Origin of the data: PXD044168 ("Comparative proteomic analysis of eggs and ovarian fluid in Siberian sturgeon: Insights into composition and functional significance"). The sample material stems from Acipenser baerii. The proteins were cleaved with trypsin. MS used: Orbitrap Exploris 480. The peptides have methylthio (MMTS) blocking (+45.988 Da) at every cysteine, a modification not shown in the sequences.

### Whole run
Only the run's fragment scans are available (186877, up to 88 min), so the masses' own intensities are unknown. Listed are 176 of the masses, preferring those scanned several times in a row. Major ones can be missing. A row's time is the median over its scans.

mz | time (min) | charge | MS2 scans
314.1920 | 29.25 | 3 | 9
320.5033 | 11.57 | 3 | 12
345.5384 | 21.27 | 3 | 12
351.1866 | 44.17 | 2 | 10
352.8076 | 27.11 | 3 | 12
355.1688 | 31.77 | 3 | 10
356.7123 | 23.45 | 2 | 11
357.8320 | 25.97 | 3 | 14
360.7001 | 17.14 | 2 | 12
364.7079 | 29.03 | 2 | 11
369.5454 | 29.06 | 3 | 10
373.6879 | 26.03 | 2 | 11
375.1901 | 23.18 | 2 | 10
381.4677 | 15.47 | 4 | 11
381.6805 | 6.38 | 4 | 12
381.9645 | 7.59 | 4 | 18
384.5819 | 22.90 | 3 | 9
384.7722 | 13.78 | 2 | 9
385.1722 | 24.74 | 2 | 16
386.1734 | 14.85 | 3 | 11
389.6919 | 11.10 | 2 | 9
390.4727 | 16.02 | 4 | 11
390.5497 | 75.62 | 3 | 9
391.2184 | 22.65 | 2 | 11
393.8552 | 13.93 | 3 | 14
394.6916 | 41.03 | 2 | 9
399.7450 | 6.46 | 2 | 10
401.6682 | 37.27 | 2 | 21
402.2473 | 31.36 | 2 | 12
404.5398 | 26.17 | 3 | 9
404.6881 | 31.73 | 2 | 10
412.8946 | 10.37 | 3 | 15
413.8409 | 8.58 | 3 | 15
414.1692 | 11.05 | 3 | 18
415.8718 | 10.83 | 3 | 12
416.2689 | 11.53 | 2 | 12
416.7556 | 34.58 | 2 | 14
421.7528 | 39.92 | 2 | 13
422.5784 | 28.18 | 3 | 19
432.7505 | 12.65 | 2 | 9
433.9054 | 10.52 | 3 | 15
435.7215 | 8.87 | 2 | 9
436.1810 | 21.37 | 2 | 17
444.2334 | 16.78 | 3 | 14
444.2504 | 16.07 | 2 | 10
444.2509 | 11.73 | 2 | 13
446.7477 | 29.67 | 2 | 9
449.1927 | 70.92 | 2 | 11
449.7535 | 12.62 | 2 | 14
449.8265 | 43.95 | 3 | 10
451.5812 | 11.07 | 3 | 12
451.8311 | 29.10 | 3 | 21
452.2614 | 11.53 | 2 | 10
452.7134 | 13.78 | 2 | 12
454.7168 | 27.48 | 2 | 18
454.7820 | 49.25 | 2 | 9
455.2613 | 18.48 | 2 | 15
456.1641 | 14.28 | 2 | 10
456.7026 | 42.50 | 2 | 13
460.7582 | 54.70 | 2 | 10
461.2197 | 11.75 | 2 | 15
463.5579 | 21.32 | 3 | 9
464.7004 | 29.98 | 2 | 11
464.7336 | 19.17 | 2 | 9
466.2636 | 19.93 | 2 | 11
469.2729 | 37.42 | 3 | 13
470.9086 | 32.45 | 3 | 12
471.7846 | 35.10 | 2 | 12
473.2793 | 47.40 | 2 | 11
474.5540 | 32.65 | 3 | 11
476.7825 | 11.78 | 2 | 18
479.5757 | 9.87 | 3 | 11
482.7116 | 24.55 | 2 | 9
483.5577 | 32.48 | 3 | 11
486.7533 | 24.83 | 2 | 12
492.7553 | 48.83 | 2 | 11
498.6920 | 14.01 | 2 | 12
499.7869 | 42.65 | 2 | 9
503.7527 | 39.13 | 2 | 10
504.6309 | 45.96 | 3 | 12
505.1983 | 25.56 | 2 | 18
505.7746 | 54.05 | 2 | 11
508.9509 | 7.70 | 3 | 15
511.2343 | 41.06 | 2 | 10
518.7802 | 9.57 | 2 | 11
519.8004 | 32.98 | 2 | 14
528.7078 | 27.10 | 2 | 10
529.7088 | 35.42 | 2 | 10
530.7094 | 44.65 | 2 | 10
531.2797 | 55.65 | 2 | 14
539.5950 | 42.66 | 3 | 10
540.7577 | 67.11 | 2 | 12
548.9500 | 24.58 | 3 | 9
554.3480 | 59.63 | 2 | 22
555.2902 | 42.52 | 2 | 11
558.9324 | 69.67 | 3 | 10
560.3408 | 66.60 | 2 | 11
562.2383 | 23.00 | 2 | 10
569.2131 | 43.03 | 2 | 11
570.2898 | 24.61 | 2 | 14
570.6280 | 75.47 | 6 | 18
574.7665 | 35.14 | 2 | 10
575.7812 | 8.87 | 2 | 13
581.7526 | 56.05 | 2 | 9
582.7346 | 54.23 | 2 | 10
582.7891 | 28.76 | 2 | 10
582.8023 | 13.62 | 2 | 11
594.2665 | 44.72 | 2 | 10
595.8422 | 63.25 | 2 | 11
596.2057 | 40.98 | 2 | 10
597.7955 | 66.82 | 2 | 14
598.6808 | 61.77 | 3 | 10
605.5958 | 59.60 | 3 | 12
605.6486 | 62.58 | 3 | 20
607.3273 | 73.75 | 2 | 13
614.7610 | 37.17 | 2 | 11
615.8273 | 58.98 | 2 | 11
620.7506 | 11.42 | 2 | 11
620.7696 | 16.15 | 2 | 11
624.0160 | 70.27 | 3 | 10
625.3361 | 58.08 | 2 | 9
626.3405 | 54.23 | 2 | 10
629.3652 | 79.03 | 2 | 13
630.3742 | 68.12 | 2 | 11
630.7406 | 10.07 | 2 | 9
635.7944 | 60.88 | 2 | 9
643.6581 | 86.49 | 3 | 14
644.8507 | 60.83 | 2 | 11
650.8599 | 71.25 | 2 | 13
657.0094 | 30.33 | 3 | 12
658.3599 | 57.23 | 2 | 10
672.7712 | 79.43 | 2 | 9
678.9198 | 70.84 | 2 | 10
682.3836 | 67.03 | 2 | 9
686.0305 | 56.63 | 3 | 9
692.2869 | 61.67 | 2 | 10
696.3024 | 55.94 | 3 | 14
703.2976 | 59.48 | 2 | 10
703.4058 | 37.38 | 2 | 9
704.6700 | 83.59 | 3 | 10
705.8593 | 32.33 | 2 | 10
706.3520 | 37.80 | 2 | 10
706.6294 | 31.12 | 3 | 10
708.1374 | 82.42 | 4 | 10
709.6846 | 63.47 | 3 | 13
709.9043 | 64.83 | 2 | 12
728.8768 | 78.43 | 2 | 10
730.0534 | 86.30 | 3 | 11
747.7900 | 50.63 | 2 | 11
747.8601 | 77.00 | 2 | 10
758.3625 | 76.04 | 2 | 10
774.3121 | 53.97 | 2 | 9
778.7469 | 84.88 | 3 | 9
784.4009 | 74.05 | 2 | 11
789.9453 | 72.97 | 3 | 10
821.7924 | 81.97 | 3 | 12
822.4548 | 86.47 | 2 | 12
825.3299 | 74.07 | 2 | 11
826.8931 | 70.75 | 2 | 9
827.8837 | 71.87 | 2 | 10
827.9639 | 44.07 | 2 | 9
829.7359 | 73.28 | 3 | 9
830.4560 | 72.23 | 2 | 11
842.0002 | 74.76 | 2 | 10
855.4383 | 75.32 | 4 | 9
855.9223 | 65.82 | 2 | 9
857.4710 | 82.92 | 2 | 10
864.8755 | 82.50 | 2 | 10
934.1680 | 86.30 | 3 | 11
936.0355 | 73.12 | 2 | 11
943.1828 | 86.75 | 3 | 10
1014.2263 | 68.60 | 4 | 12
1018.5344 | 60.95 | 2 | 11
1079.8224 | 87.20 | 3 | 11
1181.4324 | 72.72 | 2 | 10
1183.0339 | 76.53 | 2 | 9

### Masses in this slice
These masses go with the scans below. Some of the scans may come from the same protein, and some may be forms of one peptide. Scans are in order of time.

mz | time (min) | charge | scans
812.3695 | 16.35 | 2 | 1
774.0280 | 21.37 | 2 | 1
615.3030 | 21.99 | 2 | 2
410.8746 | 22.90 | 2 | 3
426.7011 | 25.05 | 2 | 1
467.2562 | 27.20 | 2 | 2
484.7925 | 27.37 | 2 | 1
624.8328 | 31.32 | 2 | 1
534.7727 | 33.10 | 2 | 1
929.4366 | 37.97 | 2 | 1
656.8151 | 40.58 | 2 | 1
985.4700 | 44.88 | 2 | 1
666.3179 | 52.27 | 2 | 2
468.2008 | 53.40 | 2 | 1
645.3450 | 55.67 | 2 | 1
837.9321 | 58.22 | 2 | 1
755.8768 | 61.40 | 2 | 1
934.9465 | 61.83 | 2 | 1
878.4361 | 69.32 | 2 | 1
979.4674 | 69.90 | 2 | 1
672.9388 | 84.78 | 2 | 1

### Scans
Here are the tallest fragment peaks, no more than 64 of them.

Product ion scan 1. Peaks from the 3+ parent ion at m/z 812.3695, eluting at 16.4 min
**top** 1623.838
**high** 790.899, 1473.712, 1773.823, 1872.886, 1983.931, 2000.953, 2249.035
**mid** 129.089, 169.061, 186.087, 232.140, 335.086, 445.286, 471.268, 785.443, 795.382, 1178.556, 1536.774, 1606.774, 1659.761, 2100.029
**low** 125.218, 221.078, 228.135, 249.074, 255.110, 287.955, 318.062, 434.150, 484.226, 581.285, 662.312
What each peak is: 232.140 (y2 +GR) | 484.226 (y4 +HD) | 581.285 (y5 +P) | 1473.712 (y13) | 1659.761 (y15 +AD) | 1773.823 (y16 +N) | 1872.886 (y17 +V) | 2000.953 (y18 +Q) | 2100.029 (y19 +V) | 2249.035 (y20 +C) | 186.087 (b2 +GQ) | 335.086 (b3 +C) | 434.150 (b4 +V) | 1983.931 (y18-17) | 169.061 (b2-17) | 318.062 (b3-17) | 221.078 (CV-28 internal) | 228.135 (VQ internal) | 249.074 (CV internal)
Interpretation: GQCVQVNADGRPHGPQYPHDGR selected as M+1
Estimated probability: 0.90
Protein: 5,6-dihydroxyindole-2-carboxylic acid oxidase (EOD39_14431, A0A444UFZ1, Acipenser ruthenus)

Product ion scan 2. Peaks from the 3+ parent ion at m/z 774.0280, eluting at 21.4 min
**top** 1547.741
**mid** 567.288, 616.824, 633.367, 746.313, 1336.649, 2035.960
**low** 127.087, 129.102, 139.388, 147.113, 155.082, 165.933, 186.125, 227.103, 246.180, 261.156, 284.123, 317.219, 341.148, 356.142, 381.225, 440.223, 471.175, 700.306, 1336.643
What each peak is: 147.113 (y1 +K) | 381.225 (y3 +PH) | 1336.649 (y13) | 2035.960 (y19) | 155.082 (b2 +GP) | 284.123 (b3 +E) | 129.102 (y1-18) | 127.087 (a2)
Interpretation: GPEPQDVEMPEEDASAAGKPHK selected as M+1
Estimated probability: 0.60
Protein: 26S proteasome non-ATPase regulatory subunit 3 (PSMD3, A0AAD8G0Y8, Acipenser oxyrinchus), if the peptide is right

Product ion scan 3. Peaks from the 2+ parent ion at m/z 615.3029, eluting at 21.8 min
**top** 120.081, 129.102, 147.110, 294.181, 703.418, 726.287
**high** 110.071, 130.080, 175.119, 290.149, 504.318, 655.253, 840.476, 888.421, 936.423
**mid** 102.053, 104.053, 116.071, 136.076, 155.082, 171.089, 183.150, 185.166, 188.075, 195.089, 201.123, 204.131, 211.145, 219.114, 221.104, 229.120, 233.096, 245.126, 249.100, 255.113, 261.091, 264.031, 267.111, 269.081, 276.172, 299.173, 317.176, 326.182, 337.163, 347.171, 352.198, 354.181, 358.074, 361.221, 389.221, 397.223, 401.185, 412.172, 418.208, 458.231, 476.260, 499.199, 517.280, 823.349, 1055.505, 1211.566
What each peak is: 294.181 (y2 +FK) | 504.318 (y4 +PI) | 703.418 (y7 +GAA) | 840.476 (y8 +H) | 261.091 (b2 +ME) | 655.253 (b6) | 726.287 (b7 +A) | 823.349 (b8 +P) | 412.172 (b8^2) | 936.423 (b9 +I) | 129.102 (y1-18) | 276.172 (y2-18) | 476.260 (y9-18^2) | 233.096 (a2) | 183.150 (PI-28 internal) | 195.089 (HG internal) | 211.145 (PI internal) | 249.100 (EH-18 internal) | 267.111 (EH internal) | 337.163 (HGAA internal) | 104.053 (imm M) | 110.071 (imm H) | 120.081 (imm F)
Interpretation: MEEHGAAPIFK
Estimated probability: 0.99
Protein: Hydroxysteroid dehydrogenase-like protein 2 (hsdl2, A0AAD8LVH7, Acipenser oxyrinchus)

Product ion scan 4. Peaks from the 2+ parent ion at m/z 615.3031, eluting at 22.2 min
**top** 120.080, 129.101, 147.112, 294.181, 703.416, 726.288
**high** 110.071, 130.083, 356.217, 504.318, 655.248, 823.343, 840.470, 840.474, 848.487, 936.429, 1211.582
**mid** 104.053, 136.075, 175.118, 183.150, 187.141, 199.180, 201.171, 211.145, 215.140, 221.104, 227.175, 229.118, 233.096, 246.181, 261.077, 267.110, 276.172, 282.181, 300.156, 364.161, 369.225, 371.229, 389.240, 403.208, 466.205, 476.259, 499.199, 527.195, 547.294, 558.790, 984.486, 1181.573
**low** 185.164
The same precursor as scan 3 and at about the same time. The peaks in common include that scan's b6, b7, b8, b9, y2, y4, y7 and y8.
What each peak is: 147.112 (y1 +K) | 294.181 (y2 +F) | 504.318 (y4 +PI) | 703.416 (y7 +GAA) | 840.474 (y8 +H) | 527.195 (b4) | 655.248 (b6 +GA) | 726.288 (b7 +A) | 823.343 (b8 +P) | 936.429 (b9 +I) | 129.101 (y1-18) | 276.172 (y2-18) | 476.259 (y9-18^2) | 233.096 (a2) | 499.199 (a4) | 183.150 (PI-28 internal) | 211.145 (PI internal) | 267.110 (EH internal) | 282.181 (API internal) | 104.053 (imm M) | 110.071 (imm H) | 120.080 (imm F)
Interpretation: MEEHGAAPIFK
Estimated probability: 0.99
Protein: Hydroxysteroid dehydrogenase-like protein 2 (hsdl2, A0AAD8LVH7, Acipenser oxyrinchus)

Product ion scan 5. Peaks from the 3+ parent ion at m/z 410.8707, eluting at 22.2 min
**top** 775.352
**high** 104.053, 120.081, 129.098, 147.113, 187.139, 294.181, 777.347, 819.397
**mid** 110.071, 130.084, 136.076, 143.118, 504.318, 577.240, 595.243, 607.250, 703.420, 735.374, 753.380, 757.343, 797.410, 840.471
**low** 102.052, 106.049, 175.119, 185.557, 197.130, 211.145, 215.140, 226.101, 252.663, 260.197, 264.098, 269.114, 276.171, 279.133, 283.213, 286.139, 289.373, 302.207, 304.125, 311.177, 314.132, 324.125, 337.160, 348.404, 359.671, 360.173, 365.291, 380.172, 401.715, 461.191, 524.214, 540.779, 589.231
What each peak is: 147.113 (y1 +K) | 294.181 (y2 +F) | 504.318 (y4 +PI) | 252.663 (y4^2) | 703.420 (y7 +GAA) | 840.471 (y8 +H) | 264.098 (b4^2) | 130.084 (y1-17) | 276.171 (y2-18) | 540.779 (y10-18^2) | 337.160 (HGAA internal) | 104.053 (imm M) | 110.071 (imm H) | 120.081 (imm F)
Interpretation: MEEHGAAPIFK selected as M+1
Estimated probability: 0.98
Protein: Hydroxysteroid dehydrogenase-like protein 2 (hsdl2, A0AAD8LVH7, Acipenser oxyrinchus)

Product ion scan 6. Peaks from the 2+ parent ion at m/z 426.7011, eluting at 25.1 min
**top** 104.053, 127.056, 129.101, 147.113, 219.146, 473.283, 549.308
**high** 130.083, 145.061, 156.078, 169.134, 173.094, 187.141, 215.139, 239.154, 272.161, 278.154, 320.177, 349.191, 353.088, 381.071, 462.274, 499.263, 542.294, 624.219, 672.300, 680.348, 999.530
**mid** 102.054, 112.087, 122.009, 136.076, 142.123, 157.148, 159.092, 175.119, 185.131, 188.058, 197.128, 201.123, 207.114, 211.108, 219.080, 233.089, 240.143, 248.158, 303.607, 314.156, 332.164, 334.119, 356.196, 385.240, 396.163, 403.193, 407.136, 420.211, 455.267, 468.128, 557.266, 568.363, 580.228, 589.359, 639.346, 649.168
What each peak is: 147.113 (y1 +K) | 278.154 (y2 +M) | 349.191 (y3 +A) | 462.274 (y4 +L) | 549.308 (y5 +S) | 680.348 (y6 +M) | 129.101 (y1-18) | 332.164 (y3-17) | 145.061 (a2) | 272.161 (SLA internal) | 104.053 (imm M)
Interpretation: GDMSLAMK
Estimated probability: 0.95
Protein: Hydroxysteroid dehydrogenase-like protein 2 (hsdl2, A0AAD8LVH7, Acipenser oxyrinchus)

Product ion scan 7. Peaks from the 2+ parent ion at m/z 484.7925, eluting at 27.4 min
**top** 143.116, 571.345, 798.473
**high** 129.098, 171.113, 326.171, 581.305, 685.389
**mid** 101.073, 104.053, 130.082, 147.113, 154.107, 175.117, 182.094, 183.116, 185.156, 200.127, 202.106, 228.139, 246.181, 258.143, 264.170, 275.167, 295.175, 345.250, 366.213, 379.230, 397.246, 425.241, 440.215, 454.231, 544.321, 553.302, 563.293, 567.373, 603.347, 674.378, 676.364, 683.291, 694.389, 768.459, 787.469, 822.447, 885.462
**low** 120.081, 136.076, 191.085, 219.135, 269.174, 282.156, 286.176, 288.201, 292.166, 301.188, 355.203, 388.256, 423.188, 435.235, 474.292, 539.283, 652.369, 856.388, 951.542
What each peak is: 147.113 (y1 +K) | 246.181 (y2 +V) | 345.250 (y3 +V) | 474.292 (y4 +E) | 571.345 (y5 +P) | 286.176 (y5^2) | 685.389 (y6 +N) | 798.473 (y7 +L) | 171.113 (b2 +AV) | 143.116 (a2) | 326.171 (PEV internal) | 425.241 (PEVV internal) | 440.215 (NPEV internal) | 454.231 (LNPE internal)
Interpretation: AVLNPEVVK
Estimated probability: 0.99
Protein: Hydroxysteroid dehydrogenase-like protein 2 (hsdl2, A0AAD8LVH7, Acipenser oxyrinchus)

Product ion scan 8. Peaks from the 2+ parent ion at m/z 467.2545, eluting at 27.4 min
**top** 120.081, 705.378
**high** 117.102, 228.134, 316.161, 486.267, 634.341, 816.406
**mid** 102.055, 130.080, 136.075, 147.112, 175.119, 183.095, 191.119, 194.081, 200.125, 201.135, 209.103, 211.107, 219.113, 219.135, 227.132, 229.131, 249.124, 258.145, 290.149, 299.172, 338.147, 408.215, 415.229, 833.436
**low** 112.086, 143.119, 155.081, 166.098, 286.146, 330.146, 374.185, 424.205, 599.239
What each peak is: none
Interpretation: not identified

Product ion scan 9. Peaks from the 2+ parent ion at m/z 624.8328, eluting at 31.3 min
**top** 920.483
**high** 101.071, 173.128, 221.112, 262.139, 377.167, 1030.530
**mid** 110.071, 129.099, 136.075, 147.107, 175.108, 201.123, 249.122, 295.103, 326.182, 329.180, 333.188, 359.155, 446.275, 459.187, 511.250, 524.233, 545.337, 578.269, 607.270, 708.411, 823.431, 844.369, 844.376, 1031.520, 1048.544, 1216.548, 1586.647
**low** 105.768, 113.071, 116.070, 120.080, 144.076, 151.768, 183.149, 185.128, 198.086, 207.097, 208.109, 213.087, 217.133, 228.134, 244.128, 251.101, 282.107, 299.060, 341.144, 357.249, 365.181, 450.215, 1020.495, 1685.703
What each peak is: 333.188 (y3 +ASR) | 446.275 (y4 +I) | 545.337 (y5 +V) | 708.411 (y6 +Y) | 823.431 (y7 +D) | 920.483 (y8 +P) | 1048.544 (y9 +Q) | 201.123 (b2 +TV) | 329.180 (b3 +Q) | 1030.530 (y9-18) | 1031.520 (y9-17) | 524.233 (b5-17) | 173.128 (a2) | 185.128 (IA internal) | 213.087 (PD internal) | 228.134 (VQ internal) | 341.144 (QPD internal) | 101.071 (imm Q) | 136.075 (imm Y)
Interpretation: TVQPDYVIASR
Estimated probability: 0.99
Protein: 5,6-dihydroxyindole-2-carboxylic acid oxidase (EOD39_14431, A0A444UFZ1, Acipenser ruthenus)

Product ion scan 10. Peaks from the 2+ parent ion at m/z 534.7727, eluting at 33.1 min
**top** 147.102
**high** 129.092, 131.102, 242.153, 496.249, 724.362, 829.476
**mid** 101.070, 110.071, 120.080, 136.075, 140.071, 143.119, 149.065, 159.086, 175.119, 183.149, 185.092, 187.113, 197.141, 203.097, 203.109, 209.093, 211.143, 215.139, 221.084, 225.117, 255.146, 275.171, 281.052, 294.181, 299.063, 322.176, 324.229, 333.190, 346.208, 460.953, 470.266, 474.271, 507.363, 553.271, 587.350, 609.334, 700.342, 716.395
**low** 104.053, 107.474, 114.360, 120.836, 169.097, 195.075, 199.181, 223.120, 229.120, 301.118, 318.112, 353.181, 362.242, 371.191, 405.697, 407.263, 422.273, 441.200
What each peak is: 175.119 (y1 +R) | 333.190 (y3 +GT) | 496.249 (y4 +Y) | 609.334 (y5 +I) | 724.362 (y6 +D) | 441.200 (b4-18) | 136.075 (imm Y)
Interpretation: ETIDIYGTR selected as M+1
Estimated probability: 0.99
Protein: 26S proteasome non-ATPase regulatory subunit 3 (PSMD3, A0AAD8G0Y8, Acipenser oxyrinchus)

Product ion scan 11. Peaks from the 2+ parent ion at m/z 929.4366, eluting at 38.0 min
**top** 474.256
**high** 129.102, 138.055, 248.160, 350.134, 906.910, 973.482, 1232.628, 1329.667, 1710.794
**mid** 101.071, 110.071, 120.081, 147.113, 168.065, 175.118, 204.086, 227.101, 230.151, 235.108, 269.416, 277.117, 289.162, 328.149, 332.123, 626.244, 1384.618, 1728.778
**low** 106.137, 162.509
What each peak is: 147.113 (y1 +K) | 248.160 (y2 +T) | 474.256 (y4 +PE) | 973.482 (y8) | 1232.628 (y10 +MK) | 1710.794 (y14) | 235.108 (b2 +FS) | 350.134 (b3 +D) | 626.244 (b5 +FE) | 1384.618 (b11) | 129.102 (y1-18) | 230.151 (y2-18) | 332.123 (b3-18) | 227.101 (PE internal) | 277.117 (FE internal) | 328.149 (PET internal) | 101.071 (imm Q) | 120.081 (imm F)
Interpretation: FSDFEMKEEQLPETK
Estimated probability: 0.99
Protein: Prostaglandin reductase 1 (EOD39_13486, A0A662YNJ7, Acipenser ruthenus)

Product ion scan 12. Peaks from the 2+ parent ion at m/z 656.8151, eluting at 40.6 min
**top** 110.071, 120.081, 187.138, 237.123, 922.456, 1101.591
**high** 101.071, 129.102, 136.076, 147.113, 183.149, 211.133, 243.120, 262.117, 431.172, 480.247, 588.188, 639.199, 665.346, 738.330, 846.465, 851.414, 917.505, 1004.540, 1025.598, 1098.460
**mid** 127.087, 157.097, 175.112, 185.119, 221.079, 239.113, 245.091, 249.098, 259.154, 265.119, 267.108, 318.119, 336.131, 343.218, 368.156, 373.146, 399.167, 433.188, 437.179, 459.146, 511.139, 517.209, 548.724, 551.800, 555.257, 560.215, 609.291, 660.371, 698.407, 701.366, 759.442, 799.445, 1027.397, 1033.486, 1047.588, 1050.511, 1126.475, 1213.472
What each peak is: 147.113 (y1 +K) | 480.247 (y4 +FGE) | 609.291 (y5 +E) | 738.330 (y6 +E) | 851.414 (y7 +L) | 922.456 (y8 +A) | 1050.511 (y9 +Q) | 262.117 (b2 +FN) | 129.102 (y1-18) | 1033.486 (y9-17) | 245.091 (b2-17) | 373.146 (b3-17) | 101.071 (imm Q) | 120.081 (imm F)
Interpretation: FNQALEEFGEK selected as M+1
Estimated probability: 0.99
Protein: 26S proteasome non-ATPase regulatory subunit 3 (PSMD3, A0AAD8G0Y8, Acipenser oxyrinchus)

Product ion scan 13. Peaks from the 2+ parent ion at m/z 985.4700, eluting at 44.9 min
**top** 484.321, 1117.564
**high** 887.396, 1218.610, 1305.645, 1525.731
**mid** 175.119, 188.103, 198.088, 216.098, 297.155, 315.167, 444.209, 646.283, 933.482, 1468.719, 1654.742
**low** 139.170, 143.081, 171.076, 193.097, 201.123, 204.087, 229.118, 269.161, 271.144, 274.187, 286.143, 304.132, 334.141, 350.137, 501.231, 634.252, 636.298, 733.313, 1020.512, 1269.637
What each peak is: 175.119 (y1 +R) | 274.187 (y2 +V) | 484.321 (y4 +PL) | 933.482 (y8) | 1020.512 (y9 +S) | 1117.564 (y10 +P) | 1218.610 (y11 +T) | 1305.645 (y12 +S) | 1468.719 (y13 +Y) | 1525.731 (y14 +G) | 216.098 (b2 +NT) | 315.167 (b3 +V) | 444.209 (b4 +E) | 501.231 (b5 +G) | 198.088 (b2-18) | 297.155 (b3-18) | 646.283 (b6-18) | 733.313 (b7-18) | 188.103 (a2) | 201.123 (TV internal) | 229.118 (VE internal) | 350.137 (EGY internal) | 634.252 (PSGNYD internal)
Interpretation: NTVEGYSTPSGNYDPLVR selected as M+1
Estimated probability: 0.99
Protein: 5,6-dihydroxyindole-2-carboxylic acid oxidase (EOD39_14431, A0A444UFZ1, Acipenser ruthenus)

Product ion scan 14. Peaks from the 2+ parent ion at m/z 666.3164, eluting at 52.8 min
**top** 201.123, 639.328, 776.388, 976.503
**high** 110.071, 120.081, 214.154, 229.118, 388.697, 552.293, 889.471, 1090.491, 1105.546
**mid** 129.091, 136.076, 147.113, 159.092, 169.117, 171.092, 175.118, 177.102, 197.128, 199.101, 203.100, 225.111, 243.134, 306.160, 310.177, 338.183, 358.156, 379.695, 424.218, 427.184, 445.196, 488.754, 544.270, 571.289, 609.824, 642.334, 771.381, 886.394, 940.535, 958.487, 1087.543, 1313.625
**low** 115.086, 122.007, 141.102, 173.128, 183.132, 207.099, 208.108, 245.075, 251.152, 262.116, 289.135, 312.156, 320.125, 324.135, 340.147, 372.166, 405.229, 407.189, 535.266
What each peak is: 147.113 (y1 +K) | 310.177 (y2 +Y) | 424.218 (y3 +N) | 571.289 (y4 +F) | 642.334 (y5 +A) | 771.381 (y6 +E) | 886.394 (y7 +D) | 1090.491 (y9 +GF) | 407.189 (y3-17) | 214.154 (a2) | 120.081 (imm F) | 136.076 (imm Y)
Interpretation: QIGFDEAFNYK
Estimated probability: 0.99
Protein: Prostaglandin reductase 1 (EOD39_13486, A0A662YNJ7, Acipenser ruthenus)

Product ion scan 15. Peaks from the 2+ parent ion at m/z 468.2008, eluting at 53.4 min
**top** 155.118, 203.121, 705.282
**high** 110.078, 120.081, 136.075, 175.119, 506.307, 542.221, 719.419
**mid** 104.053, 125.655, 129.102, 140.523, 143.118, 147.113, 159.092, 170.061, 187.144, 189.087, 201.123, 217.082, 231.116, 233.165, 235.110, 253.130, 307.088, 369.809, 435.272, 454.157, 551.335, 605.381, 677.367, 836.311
What each peak is: 175.119 (y1 +R) | 542.221 (y4 +AFC) | 705.282 (y5 +Y) | 231.116 (b2 +VM) | 307.088 (y2-17) | 454.157 (y3-17) | 203.121 (a2) | 235.110 (YA internal) | 104.053 (imm M) | 120.081 (imm F) | 136.075 (imm Y)
Interpretation: VMYAFCR
Estimated probability: 0.98
Protein: AT-rich interactive domain-containing protein 5A (EOD39_15594, A0A444V7U1, Acipenser ruthenus)

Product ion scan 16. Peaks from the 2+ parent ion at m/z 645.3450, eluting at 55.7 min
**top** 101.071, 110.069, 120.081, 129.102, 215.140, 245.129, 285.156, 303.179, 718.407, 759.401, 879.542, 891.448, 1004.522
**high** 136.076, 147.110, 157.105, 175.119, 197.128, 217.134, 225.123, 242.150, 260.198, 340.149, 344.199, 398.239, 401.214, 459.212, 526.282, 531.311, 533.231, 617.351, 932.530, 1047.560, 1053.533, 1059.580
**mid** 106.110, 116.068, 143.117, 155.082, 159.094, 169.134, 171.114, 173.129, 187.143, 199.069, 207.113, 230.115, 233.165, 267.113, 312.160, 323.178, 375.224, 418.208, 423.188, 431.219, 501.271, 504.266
What each peak is: 147.110 (y1 +K) | 260.198 (y2 +I) | 375.224 (y3 +D) | 504.266 (y4 +E) | 617.351 (y5 +L) | 718.407 (y6 +T) | 932.530 (y8 +TL) | 1047.560 (y9 +D) | 459.212 (b4) | 129.102 (y1-18) | 225.123 (b2-18) | 340.149 (b3-18) | 215.140 (a2)
Interpretation: ELDTLTLEDIK
Estimated probability: 0.99
Protein: 26S proteasome non-ATPase regulatory subunit 3 (PSMD3, A0AAD8G0Y8, Acipenser oxyrinchus)

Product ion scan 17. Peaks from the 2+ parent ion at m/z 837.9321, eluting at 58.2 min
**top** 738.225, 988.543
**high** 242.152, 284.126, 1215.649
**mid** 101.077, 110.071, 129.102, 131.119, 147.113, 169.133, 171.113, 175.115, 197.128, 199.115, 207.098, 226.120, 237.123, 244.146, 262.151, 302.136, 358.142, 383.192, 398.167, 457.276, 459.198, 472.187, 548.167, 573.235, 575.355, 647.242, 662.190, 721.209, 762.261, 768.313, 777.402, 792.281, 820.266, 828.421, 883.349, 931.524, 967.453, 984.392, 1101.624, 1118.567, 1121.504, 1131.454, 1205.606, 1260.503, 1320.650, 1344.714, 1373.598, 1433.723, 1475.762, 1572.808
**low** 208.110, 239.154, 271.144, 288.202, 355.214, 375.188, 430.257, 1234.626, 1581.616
What each peak is: 262.151 (y2 +SR) | 575.355 (y5 +SLL) | 931.524 (y8 +LQD) | 988.543 (y9 +G) | 1101.624 (y10 +I) | 1344.714 (y12 +EN) | 1475.762 (y13 +M) | 1572.808 (y14 +P) | 573.235 (b5) | 967.453 (b9-17) | 171.113 (a2) | 828.421 (precursor-18^2) | 358.142 (PME internal) | 472.187 (PMEN internal)
Interpretation: TPMENIGLQDSLLSR selected as M+1
Estimated probability: 0.90

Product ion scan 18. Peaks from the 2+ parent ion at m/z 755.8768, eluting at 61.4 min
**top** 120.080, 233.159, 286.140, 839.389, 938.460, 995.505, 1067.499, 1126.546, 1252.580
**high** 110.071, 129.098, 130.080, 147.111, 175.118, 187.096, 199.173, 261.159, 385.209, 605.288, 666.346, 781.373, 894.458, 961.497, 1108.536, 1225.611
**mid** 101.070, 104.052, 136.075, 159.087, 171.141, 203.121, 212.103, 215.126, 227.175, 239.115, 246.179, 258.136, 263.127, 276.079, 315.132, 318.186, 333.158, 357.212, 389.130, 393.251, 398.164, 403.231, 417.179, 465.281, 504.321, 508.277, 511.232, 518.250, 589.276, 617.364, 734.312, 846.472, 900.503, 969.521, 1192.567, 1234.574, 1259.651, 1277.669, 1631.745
What each peak is: 147.111 (y1 +K) | 246.179 (y2 +V) | 393.251 (y3 +F) | 508.277 (y4 +D) | 666.346 (y6 +SA) | 781.373 (y7 +D) | 894.458 (y8 +L) | 995.505 (y9 +T) | 1126.546 (y10 +M) | 1225.611 (y11 +V) | 286.140 (b3 +ADV) | 385.209 (b4 +V) | 1108.536 (y10-18) | 357.212 (a4) | 389.130 (DSAD internal) | 104.052 (imm M) | 120.080 (imm F)
Interpretation: ADVVMTLDSADFVK
Estimated probability: 0.99
Protein: Hydroxysteroid dehydrogenase-like protein 2 (hsdl2, A0AAD8LVH7, Acipenser oxyrinchus)
Another precursor seems to contribute: LFGQEVSFSDIDR (2+), giving 175.118 (y1) | 261.159 (b2) | 403.231 (y3) | 605.288 (y5) | 839.389 (y7) | 938.460 (y8) | 1067.499 (y9) | 1252.580 (y11)

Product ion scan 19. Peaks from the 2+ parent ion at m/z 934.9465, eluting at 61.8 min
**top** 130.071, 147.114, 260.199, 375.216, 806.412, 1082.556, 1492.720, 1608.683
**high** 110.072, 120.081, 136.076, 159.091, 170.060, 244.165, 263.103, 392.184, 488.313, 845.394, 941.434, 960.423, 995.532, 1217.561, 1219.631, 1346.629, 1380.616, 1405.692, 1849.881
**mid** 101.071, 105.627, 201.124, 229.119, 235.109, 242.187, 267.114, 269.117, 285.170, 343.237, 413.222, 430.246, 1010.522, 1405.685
What each peak is: 147.114 (y1 +K) | 260.199 (y2 +L) | 488.313 (y4 +ID) | 995.532 (y8) | 1082.556 (y9 +S) | 1219.631 (y10 +H) | 1405.685 (y12 +GE) | 1492.720 (y13 +S) | 263.103 (b2 +FD) | 1380.616 (b12) | 1608.683 (b14 +ID) | 242.187 (y2-18) | 235.109 (a2) | 201.124 (LS internal) | 229.119 (DL internal) | 392.184 (YID internal) | 110.072 (imm H) | 120.081 (imm F) | 136.076 (imm Y) | 159.091 (imm W)
Interpretation: FDLSGEHSGTWYIDLK selected as M+1
Estimated probability: 0.99
Protein: Hydroxysteroid dehydrogenase-like protein 2 (hsdl2, A0AAD8LVH7, Acipenser oxyrinchus)

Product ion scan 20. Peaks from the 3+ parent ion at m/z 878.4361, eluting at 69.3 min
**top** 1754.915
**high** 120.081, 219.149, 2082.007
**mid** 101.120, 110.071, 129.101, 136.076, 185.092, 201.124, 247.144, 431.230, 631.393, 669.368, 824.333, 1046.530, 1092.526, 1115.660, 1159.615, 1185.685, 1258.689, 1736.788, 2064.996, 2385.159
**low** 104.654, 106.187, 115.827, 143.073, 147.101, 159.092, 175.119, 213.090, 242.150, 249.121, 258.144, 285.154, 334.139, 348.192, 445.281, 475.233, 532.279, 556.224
What each peak is: 445.281 (y4) | 669.368 (y6 +SH) | 1046.530 (y9 +YDV) | 1159.615 (y10 +I) | 1258.689 (y11 +V) | 1754.915 (y15) | 2082.007 (y18 +PDD) | 2385.159 (y21 +TTT) | 247.144 (b2 +VF) | 348.192 (b3 +T) | 129.101 (y1-18) | 201.124 (y2-17) | 2064.996 (y18-17) | 431.230 (b4-18) | 532.279 (b5-18) | 219.149 (a2) | 185.092 (PD-28 internal) | 213.090 (PD internal) | 556.224 (PDDLD internal) | 110.071 (imm H) | 120.081 (imm F) | 136.076 (imm Y)
Interpretation: VFTTTPDDLDMHVIYDVSHNIAK selected as M+2
Estimated probability: 0.90
Protein: RNA-splicing ligase RtcB homolog (RTCB, A0AAD8G867, Acipenser oxyrinchus)

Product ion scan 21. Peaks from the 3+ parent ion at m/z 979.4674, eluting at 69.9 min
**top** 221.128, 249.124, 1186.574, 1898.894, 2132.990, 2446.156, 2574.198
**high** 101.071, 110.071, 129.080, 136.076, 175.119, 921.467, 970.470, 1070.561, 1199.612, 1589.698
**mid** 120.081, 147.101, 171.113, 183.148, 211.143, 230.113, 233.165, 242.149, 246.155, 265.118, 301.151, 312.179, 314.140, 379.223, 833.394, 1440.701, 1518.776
What each peak is: 175.119 (y1 +R) | 312.179 (y2 +H) | 1070.561 (y9) | 1199.612 (y10 +E) | 1898.894 (y17) | 2132.990 (y19 +SF) | 2446.156 (y22 +GQQ) | 2574.198 (y24 +GA) | 249.124 (b2 +TF) | 221.128 (a2) | 171.113 (LG internal) | 242.149 (LGA internal) | 101.071 (imm Q) | 110.071 (imm H) | 120.081 (imm F)
Interpretation: TFLGAGQQSFGGVDFSHEGPGFLTWHR selected as M+1
Estimated probability: 0.90
Protein: 5,6-dihydroxyindole-2-carboxylic acid oxidase (EOD39_14431, A0A444UFZ1, Acipenser ruthenus)

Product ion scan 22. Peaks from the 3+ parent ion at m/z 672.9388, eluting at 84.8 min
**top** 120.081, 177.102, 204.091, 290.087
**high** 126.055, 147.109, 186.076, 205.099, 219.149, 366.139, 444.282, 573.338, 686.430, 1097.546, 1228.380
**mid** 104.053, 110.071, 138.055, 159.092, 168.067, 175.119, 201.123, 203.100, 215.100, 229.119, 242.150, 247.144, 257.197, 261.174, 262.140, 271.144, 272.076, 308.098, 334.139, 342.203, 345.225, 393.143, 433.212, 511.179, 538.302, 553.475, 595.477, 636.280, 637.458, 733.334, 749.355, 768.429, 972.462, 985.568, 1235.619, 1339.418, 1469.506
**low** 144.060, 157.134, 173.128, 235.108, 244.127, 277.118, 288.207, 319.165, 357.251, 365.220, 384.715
What each peak is: none
Interpretation: unidentified

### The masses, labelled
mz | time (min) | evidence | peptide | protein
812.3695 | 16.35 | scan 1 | GQCVQVNADGRPHGPQYPHDGR selected as M+1 | 5,6-dihydroxyindole-2-carboxylic acid oxidase (A0A444UFZ1)
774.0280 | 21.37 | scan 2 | GPEPQDVEMPEEDASAAGKPHK selected as M+1 (uncertain) | PSMD3, if the peptide is right
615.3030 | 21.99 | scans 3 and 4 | MEEHGAAPIFK | hsdl2
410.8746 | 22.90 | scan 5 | MEEHGAAPIFK selected as M+1 | hsdl2
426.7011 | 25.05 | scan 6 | GDMSLAMK | hsdl2
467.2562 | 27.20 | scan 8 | unlabelled | -
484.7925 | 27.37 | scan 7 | AVLNPEVVK | hsdl2
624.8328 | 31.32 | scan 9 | TVQPDYVIASR | 5,6-dihydroxyindole-2-carboxylic acid oxidase (A0A444UFZ1)
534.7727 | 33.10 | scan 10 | ETIDIYGTR selected as M+1 | PSMD3
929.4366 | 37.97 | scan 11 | FSDFEMKEEQLPETK | Prostaglandin reductase 1 (A0A662YNJ7)
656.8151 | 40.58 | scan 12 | FNQALEEFGEK selected as M+1 | PSMD3
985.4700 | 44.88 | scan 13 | NTVEGYSTPSGNYDPLVR selected as M+1 | 5,6-dihydroxyindole-2-carboxylic acid oxidase (A0A444UFZ1)
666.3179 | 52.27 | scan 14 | QIGFDEAFNYK | Prostaglandin reductase 1 (A0A662YNJ7)
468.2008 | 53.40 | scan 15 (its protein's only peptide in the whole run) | VMYAFCR | AT-rich interactive domain-containing protein 5A (A0A444V7U1) (rests on one peptide)
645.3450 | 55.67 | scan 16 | ELDTLTLEDIK | PSMD3
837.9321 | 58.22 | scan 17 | TPMENIGLQDSLLSR selected as M+1 | -
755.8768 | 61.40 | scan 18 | ADVVMTLDSADFVK | hsdl2
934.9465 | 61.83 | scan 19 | FDLSGEHSGTWYIDLK selected as M+1 | hsdl2
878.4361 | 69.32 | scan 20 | VFTTTPDDLDMHVIYDVSHNIAK selected as M+2 | RTCB
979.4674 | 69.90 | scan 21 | TFLGAGQQSFGGVDFSHEGPGFLTWHR selected as M+1 | 5,6-dihydroxyindole-2-carboxylic acid oxidase (A0A444UFZ1)
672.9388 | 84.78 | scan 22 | unlabelled | -

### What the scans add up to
- Scans 1, 9, 13 and 21: 4 peptides of 5,6-dihydroxyindole-2-carboxylic acid oxidase (EOD39_14431, A0A444UFZ1, Acipenser ruthenus). These scans cover residues 54-75, 145-155, 190-216 and 348-365 of its 530 residues.
- Scans 3, 4, 5, 6, 7, 18 and 19: 5 peptides of Hydroxysteroid dehydrogenase-like protein 2 (hsdl2, A0AAD8LVH7, Acipenser oxyrinchus). These scans cover residues 285-295, 318-326, 334-349, 364-377 and 398-405 of its 417 residues.
- Scans 10, 12 and 16: 3 peptides of 26S proteasome non-ATPase regulatory subunit 3 (PSMD3, A0AAD8G0Y8, Acipenser oxyrinchus). These scans cover residues 46-56, 355-365 and 442-450 of its 514 residues. Scan 2 may belong here too.
- Scans 11 and 14: 2 peptides of Prostaglandin reductase 1 (EOD39_13486, A0A662YNJ7, Acipenser ruthenus). These scans cover residues 19-33 and 185-195 of its 302 residues.